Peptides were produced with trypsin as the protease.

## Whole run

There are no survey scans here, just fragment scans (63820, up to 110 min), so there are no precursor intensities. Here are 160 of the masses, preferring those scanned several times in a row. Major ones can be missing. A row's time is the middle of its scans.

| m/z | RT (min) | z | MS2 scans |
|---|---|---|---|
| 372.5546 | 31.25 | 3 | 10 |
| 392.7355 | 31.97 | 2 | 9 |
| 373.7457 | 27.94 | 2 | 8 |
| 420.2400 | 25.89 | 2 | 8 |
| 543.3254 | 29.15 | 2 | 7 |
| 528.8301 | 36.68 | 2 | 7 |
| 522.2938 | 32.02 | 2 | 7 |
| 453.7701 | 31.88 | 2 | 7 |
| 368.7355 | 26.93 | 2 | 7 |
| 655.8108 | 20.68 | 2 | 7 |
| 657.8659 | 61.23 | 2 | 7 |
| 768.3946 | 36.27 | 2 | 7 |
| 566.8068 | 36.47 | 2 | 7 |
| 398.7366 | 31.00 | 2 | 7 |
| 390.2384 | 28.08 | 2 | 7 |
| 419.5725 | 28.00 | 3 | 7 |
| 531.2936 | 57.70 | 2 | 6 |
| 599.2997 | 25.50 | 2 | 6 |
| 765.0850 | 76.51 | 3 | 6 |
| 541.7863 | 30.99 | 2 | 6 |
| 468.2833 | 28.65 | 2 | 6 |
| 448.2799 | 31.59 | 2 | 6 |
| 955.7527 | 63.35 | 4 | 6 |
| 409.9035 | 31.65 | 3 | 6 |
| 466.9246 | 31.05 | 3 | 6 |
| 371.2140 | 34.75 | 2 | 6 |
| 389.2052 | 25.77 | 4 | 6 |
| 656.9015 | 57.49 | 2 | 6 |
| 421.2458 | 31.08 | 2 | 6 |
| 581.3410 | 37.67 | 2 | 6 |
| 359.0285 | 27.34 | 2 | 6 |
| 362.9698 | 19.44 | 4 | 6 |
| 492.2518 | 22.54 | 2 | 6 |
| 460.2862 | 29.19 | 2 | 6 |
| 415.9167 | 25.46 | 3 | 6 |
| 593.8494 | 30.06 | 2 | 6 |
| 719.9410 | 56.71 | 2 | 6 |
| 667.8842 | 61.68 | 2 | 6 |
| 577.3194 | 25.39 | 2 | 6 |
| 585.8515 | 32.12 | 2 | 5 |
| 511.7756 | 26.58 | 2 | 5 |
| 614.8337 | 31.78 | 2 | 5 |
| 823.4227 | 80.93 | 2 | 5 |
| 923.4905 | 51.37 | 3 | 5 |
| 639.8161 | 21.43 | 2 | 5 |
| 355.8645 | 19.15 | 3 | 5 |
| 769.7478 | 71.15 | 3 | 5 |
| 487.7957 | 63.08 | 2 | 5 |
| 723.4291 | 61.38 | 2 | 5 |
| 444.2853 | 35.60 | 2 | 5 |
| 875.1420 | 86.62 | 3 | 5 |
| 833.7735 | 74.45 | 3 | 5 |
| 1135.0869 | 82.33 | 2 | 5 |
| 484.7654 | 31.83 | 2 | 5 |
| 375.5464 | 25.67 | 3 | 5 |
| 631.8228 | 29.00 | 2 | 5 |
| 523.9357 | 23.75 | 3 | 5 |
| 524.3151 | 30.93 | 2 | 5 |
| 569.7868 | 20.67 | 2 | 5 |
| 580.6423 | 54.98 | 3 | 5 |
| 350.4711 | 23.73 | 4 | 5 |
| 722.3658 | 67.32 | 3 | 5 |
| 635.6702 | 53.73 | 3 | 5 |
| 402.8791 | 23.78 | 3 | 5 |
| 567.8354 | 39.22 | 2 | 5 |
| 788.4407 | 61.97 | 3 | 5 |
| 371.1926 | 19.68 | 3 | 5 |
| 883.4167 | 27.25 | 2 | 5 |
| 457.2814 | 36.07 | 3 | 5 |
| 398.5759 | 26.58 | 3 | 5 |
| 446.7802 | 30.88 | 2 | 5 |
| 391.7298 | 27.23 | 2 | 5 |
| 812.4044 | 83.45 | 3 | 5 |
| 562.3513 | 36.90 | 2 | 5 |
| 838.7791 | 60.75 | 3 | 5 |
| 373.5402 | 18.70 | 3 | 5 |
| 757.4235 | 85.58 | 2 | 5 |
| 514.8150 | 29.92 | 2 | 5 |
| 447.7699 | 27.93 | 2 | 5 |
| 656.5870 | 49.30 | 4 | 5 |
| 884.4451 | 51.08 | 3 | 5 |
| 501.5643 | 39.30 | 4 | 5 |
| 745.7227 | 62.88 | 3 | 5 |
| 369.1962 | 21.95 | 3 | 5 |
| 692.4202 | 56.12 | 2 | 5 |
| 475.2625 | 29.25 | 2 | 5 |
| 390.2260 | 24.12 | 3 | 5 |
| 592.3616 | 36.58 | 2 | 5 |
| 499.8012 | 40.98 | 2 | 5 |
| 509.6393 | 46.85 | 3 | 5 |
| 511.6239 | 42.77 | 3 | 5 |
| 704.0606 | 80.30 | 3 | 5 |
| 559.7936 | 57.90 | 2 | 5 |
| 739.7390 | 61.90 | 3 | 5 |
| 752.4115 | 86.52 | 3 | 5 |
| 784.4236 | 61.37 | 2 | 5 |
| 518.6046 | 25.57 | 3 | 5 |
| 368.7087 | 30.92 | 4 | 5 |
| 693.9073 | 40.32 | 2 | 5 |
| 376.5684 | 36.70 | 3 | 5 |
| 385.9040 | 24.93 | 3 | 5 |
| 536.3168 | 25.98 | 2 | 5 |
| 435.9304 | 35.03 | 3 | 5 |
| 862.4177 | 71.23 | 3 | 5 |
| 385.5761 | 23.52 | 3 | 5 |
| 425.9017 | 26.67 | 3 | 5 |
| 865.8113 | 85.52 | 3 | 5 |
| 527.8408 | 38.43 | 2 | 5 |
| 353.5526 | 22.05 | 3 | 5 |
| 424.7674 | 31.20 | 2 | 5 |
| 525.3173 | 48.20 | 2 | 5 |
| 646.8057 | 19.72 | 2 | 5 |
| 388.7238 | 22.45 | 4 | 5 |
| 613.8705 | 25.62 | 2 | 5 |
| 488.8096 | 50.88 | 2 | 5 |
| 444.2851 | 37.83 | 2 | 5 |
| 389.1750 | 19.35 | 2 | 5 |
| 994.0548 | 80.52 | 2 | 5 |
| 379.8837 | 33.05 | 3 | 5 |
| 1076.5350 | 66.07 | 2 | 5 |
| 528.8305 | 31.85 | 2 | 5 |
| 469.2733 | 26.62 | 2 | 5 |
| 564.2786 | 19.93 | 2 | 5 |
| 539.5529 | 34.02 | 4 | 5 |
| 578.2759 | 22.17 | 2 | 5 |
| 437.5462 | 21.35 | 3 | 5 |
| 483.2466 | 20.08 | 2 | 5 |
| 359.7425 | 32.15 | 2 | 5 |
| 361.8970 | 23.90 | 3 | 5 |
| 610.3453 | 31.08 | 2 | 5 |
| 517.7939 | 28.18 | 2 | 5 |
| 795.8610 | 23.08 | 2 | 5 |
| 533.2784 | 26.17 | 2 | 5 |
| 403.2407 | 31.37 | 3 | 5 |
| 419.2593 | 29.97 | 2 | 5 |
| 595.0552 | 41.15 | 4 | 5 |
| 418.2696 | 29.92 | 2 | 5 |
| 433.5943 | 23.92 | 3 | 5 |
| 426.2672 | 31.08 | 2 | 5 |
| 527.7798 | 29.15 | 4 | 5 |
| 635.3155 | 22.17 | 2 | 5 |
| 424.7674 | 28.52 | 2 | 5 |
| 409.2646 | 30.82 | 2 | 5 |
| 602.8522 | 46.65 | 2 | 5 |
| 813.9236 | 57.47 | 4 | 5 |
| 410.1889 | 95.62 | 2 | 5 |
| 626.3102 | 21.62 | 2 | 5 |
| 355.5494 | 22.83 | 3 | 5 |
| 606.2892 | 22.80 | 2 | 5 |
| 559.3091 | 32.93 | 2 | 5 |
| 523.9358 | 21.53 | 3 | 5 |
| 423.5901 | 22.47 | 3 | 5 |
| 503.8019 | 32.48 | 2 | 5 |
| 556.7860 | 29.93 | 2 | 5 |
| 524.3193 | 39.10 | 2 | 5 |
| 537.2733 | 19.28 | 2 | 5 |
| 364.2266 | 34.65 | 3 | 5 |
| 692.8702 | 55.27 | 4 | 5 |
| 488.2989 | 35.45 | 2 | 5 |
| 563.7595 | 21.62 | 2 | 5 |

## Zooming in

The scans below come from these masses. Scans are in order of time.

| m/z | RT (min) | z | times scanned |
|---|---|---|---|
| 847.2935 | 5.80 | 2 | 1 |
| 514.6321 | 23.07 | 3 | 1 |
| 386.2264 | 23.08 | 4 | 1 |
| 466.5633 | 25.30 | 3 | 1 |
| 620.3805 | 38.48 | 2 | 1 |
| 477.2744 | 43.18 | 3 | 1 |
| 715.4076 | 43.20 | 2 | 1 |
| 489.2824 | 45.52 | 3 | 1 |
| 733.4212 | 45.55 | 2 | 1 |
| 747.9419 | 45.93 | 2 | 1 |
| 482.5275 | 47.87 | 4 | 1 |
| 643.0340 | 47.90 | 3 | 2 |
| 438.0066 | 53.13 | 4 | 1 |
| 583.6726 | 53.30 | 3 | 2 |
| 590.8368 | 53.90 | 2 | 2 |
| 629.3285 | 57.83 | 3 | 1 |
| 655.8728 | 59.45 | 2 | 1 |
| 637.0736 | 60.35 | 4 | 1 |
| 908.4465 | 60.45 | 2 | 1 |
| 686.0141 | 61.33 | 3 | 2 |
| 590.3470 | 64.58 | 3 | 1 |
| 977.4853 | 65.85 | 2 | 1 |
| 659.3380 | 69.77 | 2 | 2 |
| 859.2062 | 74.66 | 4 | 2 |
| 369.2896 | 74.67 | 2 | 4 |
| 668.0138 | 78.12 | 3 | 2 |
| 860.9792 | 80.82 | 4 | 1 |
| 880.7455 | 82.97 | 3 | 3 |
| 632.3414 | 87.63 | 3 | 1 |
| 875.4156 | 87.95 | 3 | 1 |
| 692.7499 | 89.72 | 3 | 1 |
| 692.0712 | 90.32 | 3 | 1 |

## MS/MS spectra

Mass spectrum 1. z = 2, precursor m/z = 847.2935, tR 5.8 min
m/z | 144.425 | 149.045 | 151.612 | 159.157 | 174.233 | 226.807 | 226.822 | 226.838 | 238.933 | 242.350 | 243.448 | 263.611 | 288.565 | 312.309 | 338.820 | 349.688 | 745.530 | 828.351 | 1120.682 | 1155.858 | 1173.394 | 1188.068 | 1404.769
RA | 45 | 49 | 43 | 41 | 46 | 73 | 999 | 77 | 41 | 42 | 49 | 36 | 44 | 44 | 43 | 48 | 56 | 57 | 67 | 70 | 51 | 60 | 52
Peak assignments: no assignments
Leading candidate: no reliable match

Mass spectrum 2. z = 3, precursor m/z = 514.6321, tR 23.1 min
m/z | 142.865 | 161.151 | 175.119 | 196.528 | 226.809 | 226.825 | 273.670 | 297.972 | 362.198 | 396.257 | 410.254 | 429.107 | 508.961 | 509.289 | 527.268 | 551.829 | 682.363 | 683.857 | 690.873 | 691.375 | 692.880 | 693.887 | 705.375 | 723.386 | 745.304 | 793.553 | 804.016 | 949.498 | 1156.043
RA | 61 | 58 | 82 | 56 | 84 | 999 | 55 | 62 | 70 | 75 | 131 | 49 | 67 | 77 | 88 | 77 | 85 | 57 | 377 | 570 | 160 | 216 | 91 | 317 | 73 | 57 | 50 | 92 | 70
Peak assignments: y1 +R at 175.119; y4 +SHQ at 527.268; y6 +PV at 723.386; y6²⁺ at 362.198; b5²⁺ at 410.254; b8²⁺ +PVS at 551.829; y6-H2O at 705.375; y8-NH3 at 949.498; prec-NH3³⁺ at 508.961
Leading candidate: [+304.2071]-ATVSRPVSHQR (confidence 0.90)

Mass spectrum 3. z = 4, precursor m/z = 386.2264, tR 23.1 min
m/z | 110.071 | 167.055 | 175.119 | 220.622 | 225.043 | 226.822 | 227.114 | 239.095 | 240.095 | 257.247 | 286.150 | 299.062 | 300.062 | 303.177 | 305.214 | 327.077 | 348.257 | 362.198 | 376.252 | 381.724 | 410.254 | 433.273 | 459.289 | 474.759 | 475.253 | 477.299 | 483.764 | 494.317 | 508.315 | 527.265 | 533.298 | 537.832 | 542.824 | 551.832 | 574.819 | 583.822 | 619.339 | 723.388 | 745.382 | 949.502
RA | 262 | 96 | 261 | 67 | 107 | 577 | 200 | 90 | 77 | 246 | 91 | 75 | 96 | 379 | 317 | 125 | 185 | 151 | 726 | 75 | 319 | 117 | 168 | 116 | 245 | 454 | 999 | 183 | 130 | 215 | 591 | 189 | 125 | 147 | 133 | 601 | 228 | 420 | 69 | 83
The same neutral mass as scan 2, at another charge and at about the same time. Shared peaks include that scan's b5²⁺, b8²⁺, y1, y4, y6 and y6²⁺.
Peak assignments: y1 +R at 175.119; y2 +Q at 303.177; y3²⁺ +H at 220.622; y4 +S at 527.265; y6 +PV at 723.388; y6²⁺ at 362.198; y8²⁺ +SR at 483.764; y9²⁺ +V at 533.298; y10²⁺ +T at 583.822; b1 +[+304.2071]-A at 376.252; b2 +T at 477.299; b5²⁺ +VSR at 410.254; b7²⁺ +PV at 508.315; b8²⁺ +S at 551.832; y2-NH3 at 286.150; y8-NH3 at 949.502; y8-H2O²⁺ at 474.759; y8-NH3²⁺ at 475.253; y10-H2O²⁺ at 574.819; b2-H2O at 459.289; b8-H2O²⁺ at 542.824; a1 at 348.257; prec-H2O⁴⁺ at 381.724; immonium H at 110.071; cleaved tag at 305.214
Leading candidate: [+304.2071]-ATVSRPVSHQR (confidence 0.99)

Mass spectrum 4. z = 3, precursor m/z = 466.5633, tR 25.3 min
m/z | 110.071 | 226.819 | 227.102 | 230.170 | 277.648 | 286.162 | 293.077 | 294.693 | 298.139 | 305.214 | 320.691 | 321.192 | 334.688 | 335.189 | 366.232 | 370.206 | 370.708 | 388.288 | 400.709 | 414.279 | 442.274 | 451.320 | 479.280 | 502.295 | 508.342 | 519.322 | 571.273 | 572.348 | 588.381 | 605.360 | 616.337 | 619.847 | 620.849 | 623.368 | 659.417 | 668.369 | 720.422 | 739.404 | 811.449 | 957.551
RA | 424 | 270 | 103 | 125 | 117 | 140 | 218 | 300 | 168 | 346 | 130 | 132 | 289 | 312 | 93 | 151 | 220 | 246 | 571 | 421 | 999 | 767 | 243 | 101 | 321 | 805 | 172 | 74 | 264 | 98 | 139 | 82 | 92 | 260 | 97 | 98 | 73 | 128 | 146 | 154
Peak assignments: no assignments
Leading candidate: not identified

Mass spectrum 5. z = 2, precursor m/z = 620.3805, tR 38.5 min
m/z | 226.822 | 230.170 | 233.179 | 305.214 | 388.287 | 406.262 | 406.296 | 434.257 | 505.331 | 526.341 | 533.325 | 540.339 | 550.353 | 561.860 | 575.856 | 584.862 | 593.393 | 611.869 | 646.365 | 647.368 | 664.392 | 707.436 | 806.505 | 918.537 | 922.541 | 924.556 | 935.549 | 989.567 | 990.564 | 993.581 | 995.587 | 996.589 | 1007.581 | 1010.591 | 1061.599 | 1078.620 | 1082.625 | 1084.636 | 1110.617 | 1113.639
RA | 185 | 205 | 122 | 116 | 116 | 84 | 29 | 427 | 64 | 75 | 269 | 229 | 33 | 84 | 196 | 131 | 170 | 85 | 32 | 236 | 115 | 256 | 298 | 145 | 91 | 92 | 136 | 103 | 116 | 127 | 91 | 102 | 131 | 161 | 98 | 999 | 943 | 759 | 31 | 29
Peak assignments: y3 +AAK[+304.2071] at 593.393; y6 +AAA at 806.505; b1 +[+304.2071]-E at 434.257; b4 +AAA at 647.368; y2-NH3 at 505.331; a1 at 406.262; prec-NH3²⁺ at 611.869; cleaved tag at 305.214
Leading candidate: [+304.2071]-EAAAAAK[+304.2071] (confidence 0.70)

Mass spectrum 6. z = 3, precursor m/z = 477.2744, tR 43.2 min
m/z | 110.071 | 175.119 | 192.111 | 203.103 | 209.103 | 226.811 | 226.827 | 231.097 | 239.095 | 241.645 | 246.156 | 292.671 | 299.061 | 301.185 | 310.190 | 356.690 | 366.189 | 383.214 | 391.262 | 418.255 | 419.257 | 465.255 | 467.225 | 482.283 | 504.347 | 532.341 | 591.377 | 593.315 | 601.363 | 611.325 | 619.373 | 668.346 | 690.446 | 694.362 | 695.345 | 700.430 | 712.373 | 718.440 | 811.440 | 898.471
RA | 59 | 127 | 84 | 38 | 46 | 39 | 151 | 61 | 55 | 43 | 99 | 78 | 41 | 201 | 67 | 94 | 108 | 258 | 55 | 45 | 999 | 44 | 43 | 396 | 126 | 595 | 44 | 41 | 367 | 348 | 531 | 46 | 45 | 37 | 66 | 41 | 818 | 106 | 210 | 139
Peak assignments: y1 +R at 175.119; y2 +A at 246.156; y3 +H at 383.214; y3²⁺ at 192.111; y4 +V at 482.283; y4²⁺ at 241.645; y5 +E at 611.325; y6 +T at 712.373; y6²⁺ at 356.690; y7 +V at 811.440; y8 +S at 898.471; b1 +[+304.2071]-N at 419.257; b2 +I at 532.341; b3 +S at 619.373; b4 +V at 718.440; y3-NH3 at 366.189; y4-NH3 at 465.255; y5-H2O at 593.315; y6-H2O at 694.362; y6-NH3 at 695.345; b3-H2O at 601.363; b4-H2O at 700.430; a1 at 391.262; a2 at 504.347; a3 at 591.377; a4 at 690.446; TE-CO internal at 203.103; HA internal at 209.103; TE internal at 231.097; TEVH internal at 467.225; immonium H at 110.071
Leading candidate: [+304.2071]-NISVTEVHAR (confidence 0.99)

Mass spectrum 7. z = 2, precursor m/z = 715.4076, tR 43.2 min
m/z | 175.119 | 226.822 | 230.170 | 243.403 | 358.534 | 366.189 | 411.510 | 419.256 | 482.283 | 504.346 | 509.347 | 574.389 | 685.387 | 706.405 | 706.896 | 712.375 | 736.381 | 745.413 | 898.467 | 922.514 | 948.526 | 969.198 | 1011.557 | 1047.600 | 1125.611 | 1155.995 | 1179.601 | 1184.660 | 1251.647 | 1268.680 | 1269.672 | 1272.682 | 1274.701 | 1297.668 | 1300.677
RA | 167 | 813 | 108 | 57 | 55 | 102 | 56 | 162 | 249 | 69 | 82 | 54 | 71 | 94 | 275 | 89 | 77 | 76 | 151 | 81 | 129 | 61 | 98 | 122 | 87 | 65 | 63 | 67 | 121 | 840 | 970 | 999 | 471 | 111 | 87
The same neutral mass as scan 6, at another charge and at about the same time. Recurring here: scan 6's b1, y1, y4, y6 and y8.
Peak assignments: y1 +R at 175.119; y4 +VHA at 482.283; y6 +TE at 712.375; y8 +SV at 898.467; y9 +I at 1011.557; b1 +[+304.2071]-N at 419.256; b6 at 948.526; b7 +V at 1047.600; b8 +H at 1184.660; y3-NH3 at 366.189; a2 at 504.346; prec-H2O²⁺ at 706.405; prec-NH3²⁺ at 706.896
Leading candidate: [+304.2071]-NISVTEVHAR (confidence 0.99)

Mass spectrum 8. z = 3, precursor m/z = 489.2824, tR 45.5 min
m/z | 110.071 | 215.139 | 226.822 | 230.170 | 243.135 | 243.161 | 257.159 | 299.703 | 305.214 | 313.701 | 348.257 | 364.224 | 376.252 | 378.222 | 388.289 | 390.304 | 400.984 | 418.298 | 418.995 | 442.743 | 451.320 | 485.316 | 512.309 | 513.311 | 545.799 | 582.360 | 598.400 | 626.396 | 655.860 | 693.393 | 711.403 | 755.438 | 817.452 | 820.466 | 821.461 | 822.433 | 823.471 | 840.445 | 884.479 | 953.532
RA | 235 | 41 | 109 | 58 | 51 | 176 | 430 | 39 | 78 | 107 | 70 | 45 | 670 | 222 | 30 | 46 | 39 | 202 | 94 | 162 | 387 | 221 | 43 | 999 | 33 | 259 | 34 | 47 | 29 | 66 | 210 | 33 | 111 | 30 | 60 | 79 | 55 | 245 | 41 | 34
Peak assignments: y1 +K[+304.2071] at 451.320; y2 +M at 582.360; y3 +E at 711.403; y4 +E at 840.445; y5 +I at 953.532; y6²⁺ +H at 545.799; b1 +[+304.2071]-A at 376.252; b2 +H at 513.311; b2²⁺ at 257.159; b3 +I at 626.396; b3²⁺ at 313.701; b4 +E at 755.438; b4²⁺ at 378.222; b5 +E at 884.479; b5²⁺ at 442.743; y3-H2O at 693.393; y4-H2O at 822.433; a1 at 348.257; a2 at 485.316; a3 at 598.400; IE-CO internal at 215.139; IE internal at 243.135; immonium H at 110.071; cleaved tag at 305.214
Leading candidate: [+304.2071]-AHIEEMK[+304.2071] (confidence 0.99)

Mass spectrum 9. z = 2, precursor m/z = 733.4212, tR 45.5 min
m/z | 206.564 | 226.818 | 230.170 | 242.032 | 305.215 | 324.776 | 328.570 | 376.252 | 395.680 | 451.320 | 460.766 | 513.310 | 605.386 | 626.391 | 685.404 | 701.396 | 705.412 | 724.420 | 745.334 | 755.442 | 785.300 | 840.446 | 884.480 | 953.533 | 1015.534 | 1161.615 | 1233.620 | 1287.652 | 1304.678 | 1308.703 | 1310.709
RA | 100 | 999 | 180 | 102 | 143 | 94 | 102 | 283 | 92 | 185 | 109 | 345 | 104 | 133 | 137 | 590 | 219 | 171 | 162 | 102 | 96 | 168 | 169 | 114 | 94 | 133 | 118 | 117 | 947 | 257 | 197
The same neutral mass as scan 8, at another charge and at about the same time. Recurring here: that scan's b1, b2, b3, b4, b5, y1, y4 and y5.
Peak assignments: y1 +K[+304.2071] at 451.320; y4 +EEM at 840.446; y5 +I at 953.533; b1 +[+304.2071]-A at 376.252; b2 +H at 513.310; b3 +I at 626.391; b4 +E at 755.442; b5 +E at 884.480; prec-H2O²⁺ at 724.420; cleaved tag at 305.215
Leading candidate: [+304.2071]-AHIEEMK[+304.2071] (confidence 0.99)

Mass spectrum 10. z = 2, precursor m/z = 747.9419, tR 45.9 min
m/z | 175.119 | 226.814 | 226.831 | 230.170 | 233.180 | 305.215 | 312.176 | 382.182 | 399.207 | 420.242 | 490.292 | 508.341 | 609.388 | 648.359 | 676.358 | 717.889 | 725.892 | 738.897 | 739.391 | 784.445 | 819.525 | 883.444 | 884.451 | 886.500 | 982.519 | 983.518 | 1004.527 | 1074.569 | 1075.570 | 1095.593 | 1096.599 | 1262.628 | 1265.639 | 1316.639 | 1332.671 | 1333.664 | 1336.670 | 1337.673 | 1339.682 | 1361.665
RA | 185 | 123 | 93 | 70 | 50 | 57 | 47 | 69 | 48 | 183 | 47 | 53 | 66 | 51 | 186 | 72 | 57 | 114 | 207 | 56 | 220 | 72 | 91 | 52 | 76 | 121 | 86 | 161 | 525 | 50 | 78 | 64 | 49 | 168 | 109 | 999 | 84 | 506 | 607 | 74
Peak assignments: y2 +GK[+304.2071] at 508.341; y3 +T at 609.388; y5 +PL at 819.525; b2 +[+304.2071]-GQ at 490.292; b4 +GE at 676.358; b6 +PL at 886.500; a4 at 648.359; cleaved tag at 305.215
Leading candidate: [+304.2071]-GQGEPLTGK[+304.2071] (confidence 0.90)
Further peaks fit a co-eluting peptide: [+304.2071]-DAGYTAVISHR (2+, m/z 747.41): y1 at 175.119; y2 at 312.176; y3 at 399.207; b6 at 883.444; b7 at 982.519; y10 at 1074.569; b8 at 1095.593

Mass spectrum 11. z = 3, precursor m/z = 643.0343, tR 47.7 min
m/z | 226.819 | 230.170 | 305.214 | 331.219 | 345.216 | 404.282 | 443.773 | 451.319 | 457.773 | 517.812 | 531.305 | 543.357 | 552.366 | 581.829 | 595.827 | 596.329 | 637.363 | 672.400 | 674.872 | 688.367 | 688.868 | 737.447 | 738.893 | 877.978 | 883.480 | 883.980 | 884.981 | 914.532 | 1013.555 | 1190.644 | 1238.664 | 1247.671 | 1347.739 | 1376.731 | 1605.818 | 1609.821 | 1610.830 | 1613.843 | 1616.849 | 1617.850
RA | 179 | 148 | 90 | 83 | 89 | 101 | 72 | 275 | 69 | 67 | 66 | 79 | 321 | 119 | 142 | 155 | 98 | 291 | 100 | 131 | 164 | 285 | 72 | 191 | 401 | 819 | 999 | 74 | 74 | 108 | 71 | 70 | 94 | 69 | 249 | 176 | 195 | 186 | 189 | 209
Peak assignments: y1 +K[+304.2071] at 451.319; y2 +T at 552.366; y4 +GQ at 737.447; y6 +FE at 1013.555; y8 +PQ at 1238.664; b1 +[+304.2071]-V at 404.282; b3²⁺ +RE at 345.216; b5 +PQ at 914.532; b5²⁺ at 457.773; b6²⁺ +F at 531.305; b7 +E at 1190.644; b7²⁺ at 595.827; b8 +G at 1247.671; b9²⁺ +Q at 688.367; b10²⁺ +T at 738.893; b2-NH3 at 543.357; b3-NH3 at 672.400; prec-NH3³⁺ at 637.363; cleaved tag at 305.214; b7²⁺ iso1 at 596.329; b9²⁺ iso1 at 688.868
Leading candidate: [+304.2071]-VREPQFEGQTK[+304.2071] (confidence 0.99)

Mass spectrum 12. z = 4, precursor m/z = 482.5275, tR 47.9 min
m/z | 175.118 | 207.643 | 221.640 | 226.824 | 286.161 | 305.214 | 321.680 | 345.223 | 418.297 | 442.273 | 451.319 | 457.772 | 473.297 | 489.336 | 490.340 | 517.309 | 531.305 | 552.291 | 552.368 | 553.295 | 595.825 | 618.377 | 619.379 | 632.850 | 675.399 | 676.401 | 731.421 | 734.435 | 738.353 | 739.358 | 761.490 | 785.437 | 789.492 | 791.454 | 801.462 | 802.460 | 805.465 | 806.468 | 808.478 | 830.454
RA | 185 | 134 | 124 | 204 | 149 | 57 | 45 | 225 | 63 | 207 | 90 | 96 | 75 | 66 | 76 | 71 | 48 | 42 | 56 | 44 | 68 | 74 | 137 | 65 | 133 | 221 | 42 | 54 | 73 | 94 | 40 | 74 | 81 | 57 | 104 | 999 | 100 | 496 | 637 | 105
The same neutral mass as scan 11, at another charge and at about the same time. The peaks in common include that scan's b5²⁺, b6²⁺, b7²⁺, y1 and y2.
Peak assignments: y1 +K[+304.2071] at 451.319; y2 +T at 552.368; b5²⁺ at 457.772; b6²⁺ +F at 531.305; b7²⁺ +E at 595.825; cleaved tag at 305.214
Leading candidate: [+304.2071]-VREPQFEGQTK[+304.2071] (confidence 0.90)

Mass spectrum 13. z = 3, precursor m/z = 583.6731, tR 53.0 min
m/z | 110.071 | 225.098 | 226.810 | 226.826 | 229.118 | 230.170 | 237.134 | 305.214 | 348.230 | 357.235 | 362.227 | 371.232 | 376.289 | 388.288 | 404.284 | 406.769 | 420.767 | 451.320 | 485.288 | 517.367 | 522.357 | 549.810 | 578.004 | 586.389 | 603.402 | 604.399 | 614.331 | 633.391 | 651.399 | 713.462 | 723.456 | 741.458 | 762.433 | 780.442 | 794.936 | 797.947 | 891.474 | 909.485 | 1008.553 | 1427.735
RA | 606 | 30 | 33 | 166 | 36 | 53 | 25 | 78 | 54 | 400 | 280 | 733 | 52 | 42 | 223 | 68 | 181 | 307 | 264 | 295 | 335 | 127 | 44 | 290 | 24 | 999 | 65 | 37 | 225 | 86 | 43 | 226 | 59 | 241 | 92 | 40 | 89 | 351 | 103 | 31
Peak assignments: y1 +K[+304.2071] at 451.320; y2 +A at 522.357; y3 +E at 651.399; y4 +E at 780.442; y5 +E at 909.485; y6 +V at 1008.553; b1 +[+304.2071]-V at 404.284; b2 +I at 517.367; b3 +S at 604.399; b4 +H at 741.458; b4²⁺ at 371.232; b5²⁺ +V at 420.767; b6²⁺ +E at 485.288; b7²⁺ +E at 549.810; b8²⁺ +E at 614.331; y3-H2O at 633.391; y4-H2O at 762.433; y5-H2O at 891.474; b3-H2O at 586.389; b4-H2O²⁺ at 362.227; a1 at 376.289; a4 at 713.462; SH internal at 225.098; VE internal at 229.118; HV internal at 237.134; immonium H at 110.071; cleaved tag at 305.214
Leading candidate: [+304.2071]-VISHVEEEAK[+304.2071] (confidence 0.99)

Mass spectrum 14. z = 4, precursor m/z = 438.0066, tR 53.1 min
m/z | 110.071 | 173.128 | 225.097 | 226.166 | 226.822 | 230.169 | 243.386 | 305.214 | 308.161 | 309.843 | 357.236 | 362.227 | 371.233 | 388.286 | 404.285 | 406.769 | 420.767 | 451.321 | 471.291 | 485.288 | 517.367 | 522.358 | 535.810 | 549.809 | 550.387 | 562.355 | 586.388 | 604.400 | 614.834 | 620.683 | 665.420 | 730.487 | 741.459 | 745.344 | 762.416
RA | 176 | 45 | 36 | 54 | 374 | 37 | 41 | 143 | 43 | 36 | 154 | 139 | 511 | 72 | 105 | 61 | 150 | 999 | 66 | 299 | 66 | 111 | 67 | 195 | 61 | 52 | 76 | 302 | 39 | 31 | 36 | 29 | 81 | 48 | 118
The same neutral mass as scan 13, at another charge and at about the same time. Shared peaks include scan 13's b3, b4, b4²⁺, b5²⁺, b6²⁺, b7²⁺, y1 and y2.
Peak assignments: y1 +K[+304.2071] at 451.321; y1²⁺ at 226.166; y2 +A at 522.358; b1 +[+304.2071]-V at 404.285; b2 +I at 517.367; b3 +S at 604.400; b4 +H at 741.459; b4²⁺ at 371.233; b5²⁺ +V at 420.767; b6²⁺ +E at 485.288; b7²⁺ +E at 549.809; b3-H2O at 586.388; b4-H2O²⁺ at 362.227; SH internal at 225.097; immonium H at 110.071; cleaved tag at 305.214
Leading candidate: [+304.2071]-VISHVEEEAK[+304.2071] (confidence 0.99)

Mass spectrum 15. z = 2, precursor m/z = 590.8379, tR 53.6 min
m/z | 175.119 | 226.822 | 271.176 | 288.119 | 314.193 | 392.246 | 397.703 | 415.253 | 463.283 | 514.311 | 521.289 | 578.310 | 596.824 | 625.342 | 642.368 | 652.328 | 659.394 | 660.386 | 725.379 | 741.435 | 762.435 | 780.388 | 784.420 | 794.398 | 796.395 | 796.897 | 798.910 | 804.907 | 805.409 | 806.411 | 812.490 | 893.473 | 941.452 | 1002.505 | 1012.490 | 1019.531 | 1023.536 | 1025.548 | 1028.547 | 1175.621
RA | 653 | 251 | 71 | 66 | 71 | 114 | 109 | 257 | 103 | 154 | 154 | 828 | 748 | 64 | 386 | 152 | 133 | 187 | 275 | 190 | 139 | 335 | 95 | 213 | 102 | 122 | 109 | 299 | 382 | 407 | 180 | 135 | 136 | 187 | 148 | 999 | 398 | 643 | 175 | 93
Peak assignments: y1 +R at 175.119; y5 at 660.386; b1 +[+304.2071]-S at 392.246; b2 +E at 521.289; b3 +M at 652.328; b4 +Q at 780.388; b5 +I at 893.473; y2-NH3 at 271.176
Leading candidate: [+304.2071]-SEMQIIR (confidence 0.98)

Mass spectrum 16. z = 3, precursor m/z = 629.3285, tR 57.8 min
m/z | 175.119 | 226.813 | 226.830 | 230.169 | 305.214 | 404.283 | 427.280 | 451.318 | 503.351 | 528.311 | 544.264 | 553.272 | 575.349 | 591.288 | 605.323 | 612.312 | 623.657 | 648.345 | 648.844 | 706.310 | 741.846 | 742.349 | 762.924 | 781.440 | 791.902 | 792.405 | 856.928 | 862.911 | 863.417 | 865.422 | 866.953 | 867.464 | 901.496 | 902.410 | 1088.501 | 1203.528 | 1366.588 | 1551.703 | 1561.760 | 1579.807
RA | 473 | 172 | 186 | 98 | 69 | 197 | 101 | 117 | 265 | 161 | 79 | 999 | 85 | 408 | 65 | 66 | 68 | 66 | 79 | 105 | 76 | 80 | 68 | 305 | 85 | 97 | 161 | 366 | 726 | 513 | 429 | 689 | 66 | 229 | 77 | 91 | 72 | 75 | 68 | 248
Peak assignments: y1 +R at 175.119; y4 +TWE at 591.288; y5 +D at 706.310; y9²⁺ at 553.272; y12²⁺ +VYD at 741.846; b1 +[+304.2071]-V at 404.283; b2 +V at 503.351; b4 +YD at 781.440; b9²⁺ at 648.345; y7-NH3 at 902.410; y9-NH3 at 1088.501; y9-H2O²⁺ at 544.264; y10-NH3 at 1203.528; y11-NH3 at 1366.588; prec-NH3³⁺ at 623.657; cleaved tag at 305.214; b9²⁺ iso1 at 648.844; y12²⁺ iso1 at 742.349
Leading candidate: [+304.2071]-VVYDSVGRDTWER (confidence 0.99)

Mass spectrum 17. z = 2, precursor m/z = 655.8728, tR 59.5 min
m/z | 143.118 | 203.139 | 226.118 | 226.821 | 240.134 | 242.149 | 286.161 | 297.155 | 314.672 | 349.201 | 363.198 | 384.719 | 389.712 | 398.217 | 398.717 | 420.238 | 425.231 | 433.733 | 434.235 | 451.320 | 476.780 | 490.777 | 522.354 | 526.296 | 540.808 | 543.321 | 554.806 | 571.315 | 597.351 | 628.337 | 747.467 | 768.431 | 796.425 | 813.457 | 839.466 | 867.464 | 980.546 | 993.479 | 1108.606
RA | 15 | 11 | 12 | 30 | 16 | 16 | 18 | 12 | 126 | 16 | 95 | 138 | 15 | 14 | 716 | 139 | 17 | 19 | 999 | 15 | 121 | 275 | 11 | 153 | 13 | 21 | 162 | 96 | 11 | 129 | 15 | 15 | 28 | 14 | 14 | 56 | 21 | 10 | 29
Peak assignments: y2 +IA at 203.139; b2 +[+304.2071]-EH at 571.315; b3 +G at 628.337; b5 +PA at 796.425; b5²⁺ at 398.717; b6 +A at 867.464; b6²⁺ at 434.235; b7 +L at 980.546; b7²⁺ at 490.777; b8²⁺ +A at 526.296; b9 +G at 1108.606; b9²⁺ at 554.806; y3-H2O at 242.149; b5-H2O²⁺ at 389.712; b6-H2O²⁺ at 425.231; a2 at 543.321; a5 at 768.431; a6 at 839.466; GPA internal at 226.118; PAA internal at 240.134; GPAA internal at 297.155
Leading candidate: [+304.2071]-EHGPAALAGIA (confidence 0.99)

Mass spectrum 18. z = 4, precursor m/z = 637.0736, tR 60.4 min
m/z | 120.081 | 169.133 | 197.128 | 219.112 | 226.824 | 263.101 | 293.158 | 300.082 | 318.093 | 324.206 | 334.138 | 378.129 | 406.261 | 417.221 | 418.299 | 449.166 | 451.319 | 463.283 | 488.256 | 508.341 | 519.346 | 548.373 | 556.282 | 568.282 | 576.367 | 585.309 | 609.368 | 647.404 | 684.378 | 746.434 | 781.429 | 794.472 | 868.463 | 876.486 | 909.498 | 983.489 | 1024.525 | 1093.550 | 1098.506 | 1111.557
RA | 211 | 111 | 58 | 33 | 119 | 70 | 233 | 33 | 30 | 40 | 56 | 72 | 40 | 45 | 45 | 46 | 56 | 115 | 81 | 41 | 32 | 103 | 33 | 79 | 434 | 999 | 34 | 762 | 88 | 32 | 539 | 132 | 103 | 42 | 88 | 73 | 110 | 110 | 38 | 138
Peak assignments: y1 +K[+304.2071] at 451.319; y2 +G at 508.341; b1 +[+304.2071]-I at 418.299; b2 +T at 519.346
Leading candidate: [+304.2071]-ITWEGSQNQDADVSSDGK[+304.2071] (confidence 0.60)

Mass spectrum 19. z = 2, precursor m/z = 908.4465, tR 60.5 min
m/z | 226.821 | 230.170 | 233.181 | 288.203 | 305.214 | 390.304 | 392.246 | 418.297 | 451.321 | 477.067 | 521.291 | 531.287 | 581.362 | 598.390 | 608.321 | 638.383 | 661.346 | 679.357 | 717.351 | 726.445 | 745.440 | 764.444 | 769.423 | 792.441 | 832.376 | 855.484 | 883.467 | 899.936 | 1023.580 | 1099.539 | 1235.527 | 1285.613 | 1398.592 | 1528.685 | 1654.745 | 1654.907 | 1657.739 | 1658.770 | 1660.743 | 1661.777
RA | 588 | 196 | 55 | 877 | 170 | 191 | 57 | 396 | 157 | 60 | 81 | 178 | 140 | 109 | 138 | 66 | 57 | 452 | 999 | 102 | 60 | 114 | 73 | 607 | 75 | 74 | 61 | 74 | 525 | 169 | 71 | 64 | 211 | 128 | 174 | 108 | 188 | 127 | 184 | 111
Peak assignments: y2 +LR at 288.203; y5 +GAD at 531.287; y7 +GE at 717.351; y8 +N[+0.9840] at 832.376; y12 at 1235.527; y13 +Y at 1398.592; b1 +[+304.2071]-I at 418.297; b2 +Y at 581.362; b3 +G at 638.383; b4 +M at 769.423; b5 +N at 883.467; b7 +TN[+0.9840] at 1099.539; b9 +GE at 1285.613; b12 +GAD at 1528.685; a1 at 390.304; prec-NH3²⁺ at 899.936; cleaved tag at 305.214
Leading candidate: [+304.2071]-IYGMNTN[+0.9840]GEGADLR (confidence 0.99)

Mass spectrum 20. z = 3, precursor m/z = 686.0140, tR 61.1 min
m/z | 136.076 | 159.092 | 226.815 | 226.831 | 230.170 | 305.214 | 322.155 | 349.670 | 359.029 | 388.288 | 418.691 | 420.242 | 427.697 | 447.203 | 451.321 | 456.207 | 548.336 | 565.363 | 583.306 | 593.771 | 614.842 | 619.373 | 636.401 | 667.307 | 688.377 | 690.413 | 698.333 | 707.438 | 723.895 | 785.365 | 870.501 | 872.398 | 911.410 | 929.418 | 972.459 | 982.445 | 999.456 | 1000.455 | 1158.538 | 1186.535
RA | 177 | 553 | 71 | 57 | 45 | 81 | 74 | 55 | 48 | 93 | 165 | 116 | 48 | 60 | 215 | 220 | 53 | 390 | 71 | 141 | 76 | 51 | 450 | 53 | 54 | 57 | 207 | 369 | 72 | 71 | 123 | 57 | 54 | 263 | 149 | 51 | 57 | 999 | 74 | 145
Peak assignments: y1 +K[+304.2071] at 451.321; y2 +N at 565.363; y3 +A at 636.401; y4 +A at 707.438; y5 +Y at 870.501; b1 +[+304.2071]-D at 420.242; b2 +Y at 583.306; b3 +D at 698.333; b4 +S at 785.365; b5 +S at 872.398; b6 +G at 929.418; b7 +A at 1000.455; b8 +W at 1186.535; y2-NH3 at 548.336; y3-NH3 at 619.373; y4-NH3 at 690.413; b6-H2O at 911.410; b7-H2O at 982.445; a7 at 972.459; a8 at 1158.538; immonium Y at 136.076; immonium W at 159.092; cleaved tag at 305.214
Leading candidate: [+304.2071]-DYDSSGAWYAANK[+304.2071] (confidence 0.99)

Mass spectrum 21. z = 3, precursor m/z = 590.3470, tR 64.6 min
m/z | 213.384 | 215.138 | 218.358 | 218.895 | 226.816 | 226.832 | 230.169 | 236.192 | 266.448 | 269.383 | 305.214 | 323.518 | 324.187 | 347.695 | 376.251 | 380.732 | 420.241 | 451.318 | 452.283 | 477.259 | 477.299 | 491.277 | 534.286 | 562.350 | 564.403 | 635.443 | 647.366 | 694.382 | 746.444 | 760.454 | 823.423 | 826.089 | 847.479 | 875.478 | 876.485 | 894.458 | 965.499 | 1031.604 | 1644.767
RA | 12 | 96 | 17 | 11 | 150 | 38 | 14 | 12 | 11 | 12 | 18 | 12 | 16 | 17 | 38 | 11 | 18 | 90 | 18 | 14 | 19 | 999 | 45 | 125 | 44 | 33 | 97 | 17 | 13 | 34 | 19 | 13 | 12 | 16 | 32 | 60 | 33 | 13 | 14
Peak assignments: y1 +K[+304.2071] at 451.318; y2 +I at 564.403; y3 +A at 635.443; b1 +[+304.2071]-D at 420.241; b2 +N at 534.286; b3 +I at 647.366; b4 +I at 760.454; b5 +S at 847.479; cleaved tag at 305.214
Leading candidate: [+304.2071]-DNIISTGEAIK[+304.2071] (confidence 0.99)

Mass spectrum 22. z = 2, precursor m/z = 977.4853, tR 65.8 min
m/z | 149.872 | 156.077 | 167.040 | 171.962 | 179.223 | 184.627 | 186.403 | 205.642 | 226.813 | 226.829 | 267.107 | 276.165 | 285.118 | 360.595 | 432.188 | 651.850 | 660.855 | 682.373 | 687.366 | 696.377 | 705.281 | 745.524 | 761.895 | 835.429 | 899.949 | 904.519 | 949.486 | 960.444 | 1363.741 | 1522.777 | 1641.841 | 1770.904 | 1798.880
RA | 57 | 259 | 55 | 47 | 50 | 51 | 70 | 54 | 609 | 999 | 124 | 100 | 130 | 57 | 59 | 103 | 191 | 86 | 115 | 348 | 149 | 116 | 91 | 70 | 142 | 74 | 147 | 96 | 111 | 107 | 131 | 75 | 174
Peak assignments: y1 +H at 156.077; y2 +E at 285.118; y3 +F at 432.188; b5 at 904.519; b9²⁺ at 660.855; b10²⁺ +A at 696.377; b11 +M at 1522.777; b11²⁺ at 761.895; b12²⁺ +F at 835.429; b13 +E at 1798.880; b13²⁺ at 899.949; y2-H2O at 267.107; b9-H2O²⁺ at 651.850; b10-H2O²⁺ at 687.366; a13 at 1770.904
Leading candidate: [+304.2071]-RISNEESISAMFEH (confidence 0.90)

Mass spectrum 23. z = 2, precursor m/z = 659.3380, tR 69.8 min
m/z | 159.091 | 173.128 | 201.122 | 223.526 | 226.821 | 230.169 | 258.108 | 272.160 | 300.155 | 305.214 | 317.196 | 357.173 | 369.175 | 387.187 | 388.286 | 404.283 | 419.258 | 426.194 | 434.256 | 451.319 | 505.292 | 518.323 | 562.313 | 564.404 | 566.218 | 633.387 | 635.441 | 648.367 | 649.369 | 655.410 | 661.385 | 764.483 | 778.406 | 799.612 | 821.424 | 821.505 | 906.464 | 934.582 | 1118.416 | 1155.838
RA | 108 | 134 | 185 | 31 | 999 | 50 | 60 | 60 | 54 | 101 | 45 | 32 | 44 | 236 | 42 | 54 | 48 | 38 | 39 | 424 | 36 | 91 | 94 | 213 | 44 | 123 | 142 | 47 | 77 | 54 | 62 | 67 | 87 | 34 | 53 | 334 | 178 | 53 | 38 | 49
Peak assignments: no assignments
Leading candidate: no peptide assigned

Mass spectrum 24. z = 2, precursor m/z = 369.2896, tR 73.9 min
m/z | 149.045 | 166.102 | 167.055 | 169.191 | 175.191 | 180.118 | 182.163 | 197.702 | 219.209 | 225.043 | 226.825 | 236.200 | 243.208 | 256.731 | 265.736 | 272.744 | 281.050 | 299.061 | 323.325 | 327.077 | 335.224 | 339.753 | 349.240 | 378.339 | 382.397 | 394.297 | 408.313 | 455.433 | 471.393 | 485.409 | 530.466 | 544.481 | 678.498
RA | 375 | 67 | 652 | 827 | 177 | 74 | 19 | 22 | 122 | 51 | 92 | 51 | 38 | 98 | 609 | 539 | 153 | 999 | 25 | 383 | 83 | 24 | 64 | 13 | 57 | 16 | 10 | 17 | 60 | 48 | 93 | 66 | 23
Peak assignments: no assignments
Leading candidate: unknown

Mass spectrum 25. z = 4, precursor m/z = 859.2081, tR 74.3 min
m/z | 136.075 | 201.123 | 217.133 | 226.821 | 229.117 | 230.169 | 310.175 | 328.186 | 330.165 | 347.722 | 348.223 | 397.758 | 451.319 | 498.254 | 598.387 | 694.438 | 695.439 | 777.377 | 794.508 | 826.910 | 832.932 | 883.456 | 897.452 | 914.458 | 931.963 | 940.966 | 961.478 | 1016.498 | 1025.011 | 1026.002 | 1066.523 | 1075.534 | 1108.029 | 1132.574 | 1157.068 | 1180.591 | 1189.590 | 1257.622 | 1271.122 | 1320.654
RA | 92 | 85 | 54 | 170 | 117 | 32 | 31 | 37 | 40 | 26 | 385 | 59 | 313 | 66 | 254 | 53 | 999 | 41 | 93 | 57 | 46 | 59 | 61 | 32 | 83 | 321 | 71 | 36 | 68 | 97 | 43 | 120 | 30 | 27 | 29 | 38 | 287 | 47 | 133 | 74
Peak assignments: y1 +K[+304.2071] at 451.319; y2 +F at 598.387; y3 +P at 695.439; y3²⁺ at 348.223; y4 +V at 794.508; y4²⁺ at 397.758; b2 +EV at 229.117; b3 +V at 328.186; b12²⁺ at 883.456; b13²⁺ +D at 940.966; b15²⁺ +PA at 1025.011; b16²⁺ +T at 1075.534; b18²⁺ +LD at 1189.590; b19²⁺ +Y at 1271.122; b20²⁺ +V at 1320.654; b3-H2O at 310.175; b13-H2O²⁺ at 931.963; b15-NH3²⁺ at 1016.498; b16-H2O²⁺ at 1066.523; b18-H2O²⁺ at 1180.591; a2 at 201.123; TLD internal at 330.165; PATLD internal at 498.254; immonium Y at 136.075
Leading candidate: EVVEQEYRDQGK[+304.2071]DPATLDYVVPFK[+304.2071] (confidence 0.99)

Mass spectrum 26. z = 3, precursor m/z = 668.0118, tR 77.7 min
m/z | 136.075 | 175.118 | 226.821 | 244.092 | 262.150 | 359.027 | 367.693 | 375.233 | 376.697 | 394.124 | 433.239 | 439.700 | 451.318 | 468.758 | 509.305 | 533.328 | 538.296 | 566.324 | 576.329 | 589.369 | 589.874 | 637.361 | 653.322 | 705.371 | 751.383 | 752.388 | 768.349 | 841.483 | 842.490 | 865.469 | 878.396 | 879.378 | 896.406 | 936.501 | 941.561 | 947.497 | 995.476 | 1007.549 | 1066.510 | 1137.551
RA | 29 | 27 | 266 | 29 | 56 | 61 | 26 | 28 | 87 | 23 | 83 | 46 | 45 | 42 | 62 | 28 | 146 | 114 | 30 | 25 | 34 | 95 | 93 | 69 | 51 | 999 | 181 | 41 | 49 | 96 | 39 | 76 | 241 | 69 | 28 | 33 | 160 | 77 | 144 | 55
Peak assignments: y1 +R at 175.118; y2 +S at 262.150; y3 +I at 375.233; y4 +Y at 538.296; y5 +D at 653.322; y6 +D at 768.349; y7 +Q at 896.406; y8 +V at 995.476; y9 +A at 1066.510; y10 +A at 1137.551; b2 +[+304.2071]-GF at 509.305; b3 +G at 566.324; b4 +A at 637.361; b5 +D at 752.388; b6 +L at 865.469; b7 +A at 936.501; b8 +A at 1007.549; y7-H2O at 878.396; y7-NH3 at 879.378; y7-H2O²⁺ at 439.700; QD internal at 244.092; DDY internal at 394.124; immonium Y at 136.075
Leading candidate: [+304.2071]-GFGADLAAVQDDYISR (confidence 0.99)

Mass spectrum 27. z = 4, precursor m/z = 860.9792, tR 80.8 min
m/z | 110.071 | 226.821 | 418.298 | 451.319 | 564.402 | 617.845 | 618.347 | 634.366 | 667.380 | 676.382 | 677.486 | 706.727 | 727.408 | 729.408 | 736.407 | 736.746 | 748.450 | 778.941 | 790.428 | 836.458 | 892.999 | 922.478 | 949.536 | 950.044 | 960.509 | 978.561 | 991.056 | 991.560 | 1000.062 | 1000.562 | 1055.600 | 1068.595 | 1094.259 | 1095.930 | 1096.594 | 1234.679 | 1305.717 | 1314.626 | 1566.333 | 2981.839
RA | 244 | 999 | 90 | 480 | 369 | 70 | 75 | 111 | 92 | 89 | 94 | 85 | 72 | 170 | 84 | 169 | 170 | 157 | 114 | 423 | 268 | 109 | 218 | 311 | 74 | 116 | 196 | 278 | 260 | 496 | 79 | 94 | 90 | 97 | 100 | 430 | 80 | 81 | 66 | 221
Peak assignments: y1 +K[+304.2071] at 451.319; y2 +L at 564.402; y3 +L at 677.486; y8 at 1234.679; y8²⁺ at 617.845; y9 +A at 1305.717; b1 +[+304.2071]-L at 418.298; b3 +EE at 676.382; b7²⁺ at 729.408; b8²⁺ +V at 778.941; b9²⁺ +D at 836.458; b10²⁺ +L at 892.999; b11²⁺ +I at 949.536; b12²⁺ +T at 1000.062; b13²⁺ +H at 1068.595; b14³⁺ +A at 736.407; b12-H2O²⁺ at 991.056; immonium H at 110.071; y8²⁺ iso1 at 618.347; b14³⁺ iso1 at 736.746; b11²⁺ iso1 at 950.044; b12-H2O²⁺ iso1 at 991.560; b12²⁺ iso1 at 1000.562
Leading candidate: [+304.2071]-LEEEGYK[+304.2071]VDLITHAPSEDELLK[+304.2071] (confidence 0.99)

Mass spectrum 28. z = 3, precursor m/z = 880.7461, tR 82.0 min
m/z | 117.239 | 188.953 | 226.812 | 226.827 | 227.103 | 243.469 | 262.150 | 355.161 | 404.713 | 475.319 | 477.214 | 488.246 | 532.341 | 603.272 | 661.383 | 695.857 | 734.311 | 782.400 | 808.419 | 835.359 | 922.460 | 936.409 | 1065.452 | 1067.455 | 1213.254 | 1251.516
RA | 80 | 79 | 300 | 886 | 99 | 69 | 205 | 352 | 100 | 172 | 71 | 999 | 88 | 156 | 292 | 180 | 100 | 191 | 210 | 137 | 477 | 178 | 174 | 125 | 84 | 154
Peak assignments: y2 +SR at 262.150; y4 +PE at 488.246; y5 +D at 603.272; y6 +M at 734.311; y7 +T at 835.359; y8 +T at 936.409; y9 +E at 1065.452; b2 +[+304.2071]-GL at 475.319; b3 +G at 532.341; b4 +E at 661.383; b5 +M[+15.9949] at 808.419; b6 +N at 922.460; PE internal at 227.103; PEQ internal at 355.161
Leading candidate: [+304.2071]-GLGEM[+15.9949]NPEQLWETTMDPESR (confidence 0.99)

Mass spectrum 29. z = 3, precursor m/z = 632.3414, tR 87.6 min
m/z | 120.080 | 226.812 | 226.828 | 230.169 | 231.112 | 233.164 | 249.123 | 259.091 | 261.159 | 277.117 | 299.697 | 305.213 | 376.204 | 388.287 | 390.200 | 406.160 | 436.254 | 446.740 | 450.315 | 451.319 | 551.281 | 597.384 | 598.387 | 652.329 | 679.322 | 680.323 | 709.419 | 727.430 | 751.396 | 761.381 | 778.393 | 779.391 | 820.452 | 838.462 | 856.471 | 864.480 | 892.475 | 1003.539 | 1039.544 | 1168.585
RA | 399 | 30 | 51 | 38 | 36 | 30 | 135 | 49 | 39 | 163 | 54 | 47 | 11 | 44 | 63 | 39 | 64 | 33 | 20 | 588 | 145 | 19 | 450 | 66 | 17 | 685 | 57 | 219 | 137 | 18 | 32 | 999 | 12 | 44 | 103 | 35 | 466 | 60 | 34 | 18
Peak assignments: y1 +K[+304.2071] at 451.319; y2 +F at 598.387; y2²⁺ at 299.697; y3 +E at 727.430; y4 +E at 856.471; y5 +F at 1003.539; b1 +[+304.2071]-M at 436.254; b2 +D at 551.281; b3 +E at 680.323; b4 +V at 779.391; b5 +I at 892.475; b6 +F at 1039.544; b7 +E at 1168.585; y3-H2O at 709.419; y4-H2O at 838.462; b4-H2O at 761.381; a3 at 652.329; a4 at 751.396; a5 at 864.480; IF-CO internal at 233.164; FE-CO internal at 249.123; EE internal at 259.091; IF internal at 261.159; FE internal at 277.117; IFE internal at 390.200; FEE internal at 406.160; immonium F at 120.080; cleaved tag at 305.213
Leading candidate: [+304.2071]-MDEVIFEEFK[+304.2071] (confidence 0.99)

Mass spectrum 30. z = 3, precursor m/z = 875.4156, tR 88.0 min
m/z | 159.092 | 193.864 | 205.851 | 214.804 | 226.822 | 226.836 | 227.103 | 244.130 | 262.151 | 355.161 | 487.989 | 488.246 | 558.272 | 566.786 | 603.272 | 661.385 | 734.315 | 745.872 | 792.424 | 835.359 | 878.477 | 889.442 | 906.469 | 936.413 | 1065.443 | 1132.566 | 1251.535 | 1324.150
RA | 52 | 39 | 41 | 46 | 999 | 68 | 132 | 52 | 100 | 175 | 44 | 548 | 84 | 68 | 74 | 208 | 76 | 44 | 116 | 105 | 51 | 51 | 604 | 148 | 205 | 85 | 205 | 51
Relative to scan 28, this peptide measures about 15.99 Da lighter. The peaks in common include that scan's b4, y2, y4, y5, y6, y7, y8 and y9. Moved by the same mass: that scan's b5 to 792.424, b6 to 906.469.
Peak assignments: y2 +SR at 262.151; y4 +PE at 488.246; y5 +D at 603.272; y6 +M at 734.315; y7 +T at 835.359; y8 +T at 936.413; y9 +E at 1065.443; y10 +W at 1251.535; b4 at 661.385; b5 +M at 792.424; b6 +N at 906.469; b8 +PE at 1132.566; b6-NH3 at 889.442; a6 at 878.477; PE internal at 227.103; PEQ internal at 355.161; immonium W at 159.092
Leading candidate: [+304.2071]-GLGEMNPEQLWETTMDPESR (confidence 0.99)

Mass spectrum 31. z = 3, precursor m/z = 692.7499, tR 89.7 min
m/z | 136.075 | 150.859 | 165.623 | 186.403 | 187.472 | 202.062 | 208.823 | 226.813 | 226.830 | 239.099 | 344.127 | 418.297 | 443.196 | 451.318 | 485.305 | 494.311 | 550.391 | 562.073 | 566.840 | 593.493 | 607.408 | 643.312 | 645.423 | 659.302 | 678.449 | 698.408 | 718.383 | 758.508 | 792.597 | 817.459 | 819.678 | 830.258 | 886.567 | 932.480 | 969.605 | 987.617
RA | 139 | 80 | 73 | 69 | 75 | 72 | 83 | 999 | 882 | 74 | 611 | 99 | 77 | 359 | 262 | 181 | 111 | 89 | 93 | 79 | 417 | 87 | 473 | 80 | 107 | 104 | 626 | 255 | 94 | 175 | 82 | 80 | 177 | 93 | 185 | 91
Peak assignments: y1 +K[+304.2071] at 451.318; y2 +V at 550.391; y3 +G at 607.408; y4 +A at 678.449; b1 +[+304.2071]-L at 418.297; b3 +LN at 645.423; b4 +L at 758.508; b5 +Q at 886.567; b6 +T at 987.617; b6-H2O at 969.605; immonium Y at 136.075
Leading candidate: [+304.2071]-LLNLQTYFTAGVK[+304.2071] (confidence 0.99)

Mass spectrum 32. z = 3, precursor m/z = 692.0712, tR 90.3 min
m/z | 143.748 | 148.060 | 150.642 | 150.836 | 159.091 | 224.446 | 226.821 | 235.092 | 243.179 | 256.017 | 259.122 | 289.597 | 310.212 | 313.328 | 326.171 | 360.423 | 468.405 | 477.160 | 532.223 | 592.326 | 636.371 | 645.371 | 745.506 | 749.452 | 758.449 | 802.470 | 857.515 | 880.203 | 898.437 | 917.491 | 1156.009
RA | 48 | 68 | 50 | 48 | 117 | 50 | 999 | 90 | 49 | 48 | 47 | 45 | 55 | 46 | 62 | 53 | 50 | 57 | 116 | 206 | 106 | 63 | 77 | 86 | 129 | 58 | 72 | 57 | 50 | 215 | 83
Peak assignments: y7 at 645.371; y8 +I at 758.449; y9 +V at 857.515; b3 +[+304.2071]-LMS at 636.371; b4 +I at 749.452
Leading candidate: [+304.2071]-LMSIPGVSQVISIGGGVR (confidence 0.90)

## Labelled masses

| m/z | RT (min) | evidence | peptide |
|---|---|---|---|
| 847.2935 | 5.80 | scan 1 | unlabelled |
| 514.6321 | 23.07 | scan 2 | [+304.2071]-ATVSRPVSHQR |
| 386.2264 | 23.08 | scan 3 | [+304.2071]-ATVSRPVSHQR |
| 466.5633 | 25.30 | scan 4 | unlabelled |
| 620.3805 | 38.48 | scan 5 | [+304.2071]-EAAAAAK[+304.2071] (uncertain) |
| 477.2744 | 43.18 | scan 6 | [+304.2071]-NISVTEVHAR |
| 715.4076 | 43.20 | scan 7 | [+304.2071]-NISVTEVHAR |
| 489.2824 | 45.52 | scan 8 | [+304.2071]-AHIEEMK[+304.2071] |
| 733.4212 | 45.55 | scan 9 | [+304.2071]-AHIEEMK[+304.2071] |
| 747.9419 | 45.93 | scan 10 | [+304.2071]-GQGEPLTGK[+304.2071] |
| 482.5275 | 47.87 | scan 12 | [+304.2071]-VREPQFEGQTK[+304.2071] |
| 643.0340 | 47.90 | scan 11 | [+304.2071]-VREPQFEGQTK[+304.2071] |
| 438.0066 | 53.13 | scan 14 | [+304.2071]-VISHVEEEAK[+304.2071] |
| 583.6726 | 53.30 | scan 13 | [+304.2071]-VISHVEEEAK[+304.2071] |
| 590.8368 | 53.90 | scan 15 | [+304.2071]-SEMQIIR |
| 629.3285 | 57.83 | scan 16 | [+304.2071]-VVYDSVGRDTWER |
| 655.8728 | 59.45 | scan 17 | [+304.2071]-EHGPAALAGIA |
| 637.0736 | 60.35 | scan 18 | [+304.2071]-ITWEGSQNQDADVSSDGK[+304.2071] (uncertain) |
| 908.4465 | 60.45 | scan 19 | [+304.2071]-IYGMNTN[+0.9840]GEGADLR |
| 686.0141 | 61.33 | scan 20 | [+304.2071]-DYDSSGAWYAANK[+304.2071] |
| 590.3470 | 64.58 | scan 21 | [+304.2071]-DNIISTGEAIK[+304.2071] |
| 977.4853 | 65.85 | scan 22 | [+304.2071]-RISNEESISAMFEH |
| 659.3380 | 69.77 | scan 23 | unlabelled |
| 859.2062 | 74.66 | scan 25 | EVVEQEYRDQGK[+304.2071]DPATLDYVVPFK[+304.2071] |
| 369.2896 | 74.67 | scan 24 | unlabelled |
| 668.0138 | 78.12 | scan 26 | [+304.2071]-GFGADLAAVQDDYISR |
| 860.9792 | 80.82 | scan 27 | [+304.2071]-LEEEGYK[+304.2071]VDLITHAPSEDELLK[+304.2071] |
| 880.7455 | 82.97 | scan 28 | [+304.2071]-GLGEM[+15.9949]NPEQLWETTMDPESR |
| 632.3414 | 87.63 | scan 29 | [+304.2071]-MDEVIFEEFK[+304.2071] |
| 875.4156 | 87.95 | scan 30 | [+304.2071]-GLGEMNPEQLWETTMDPESR |
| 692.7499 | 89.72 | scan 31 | [+304.2071]-LLNLQTYFTAGVK[+304.2071] |
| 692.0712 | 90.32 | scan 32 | [+304.2071]-LMSIPGVSQVISIGGGVR |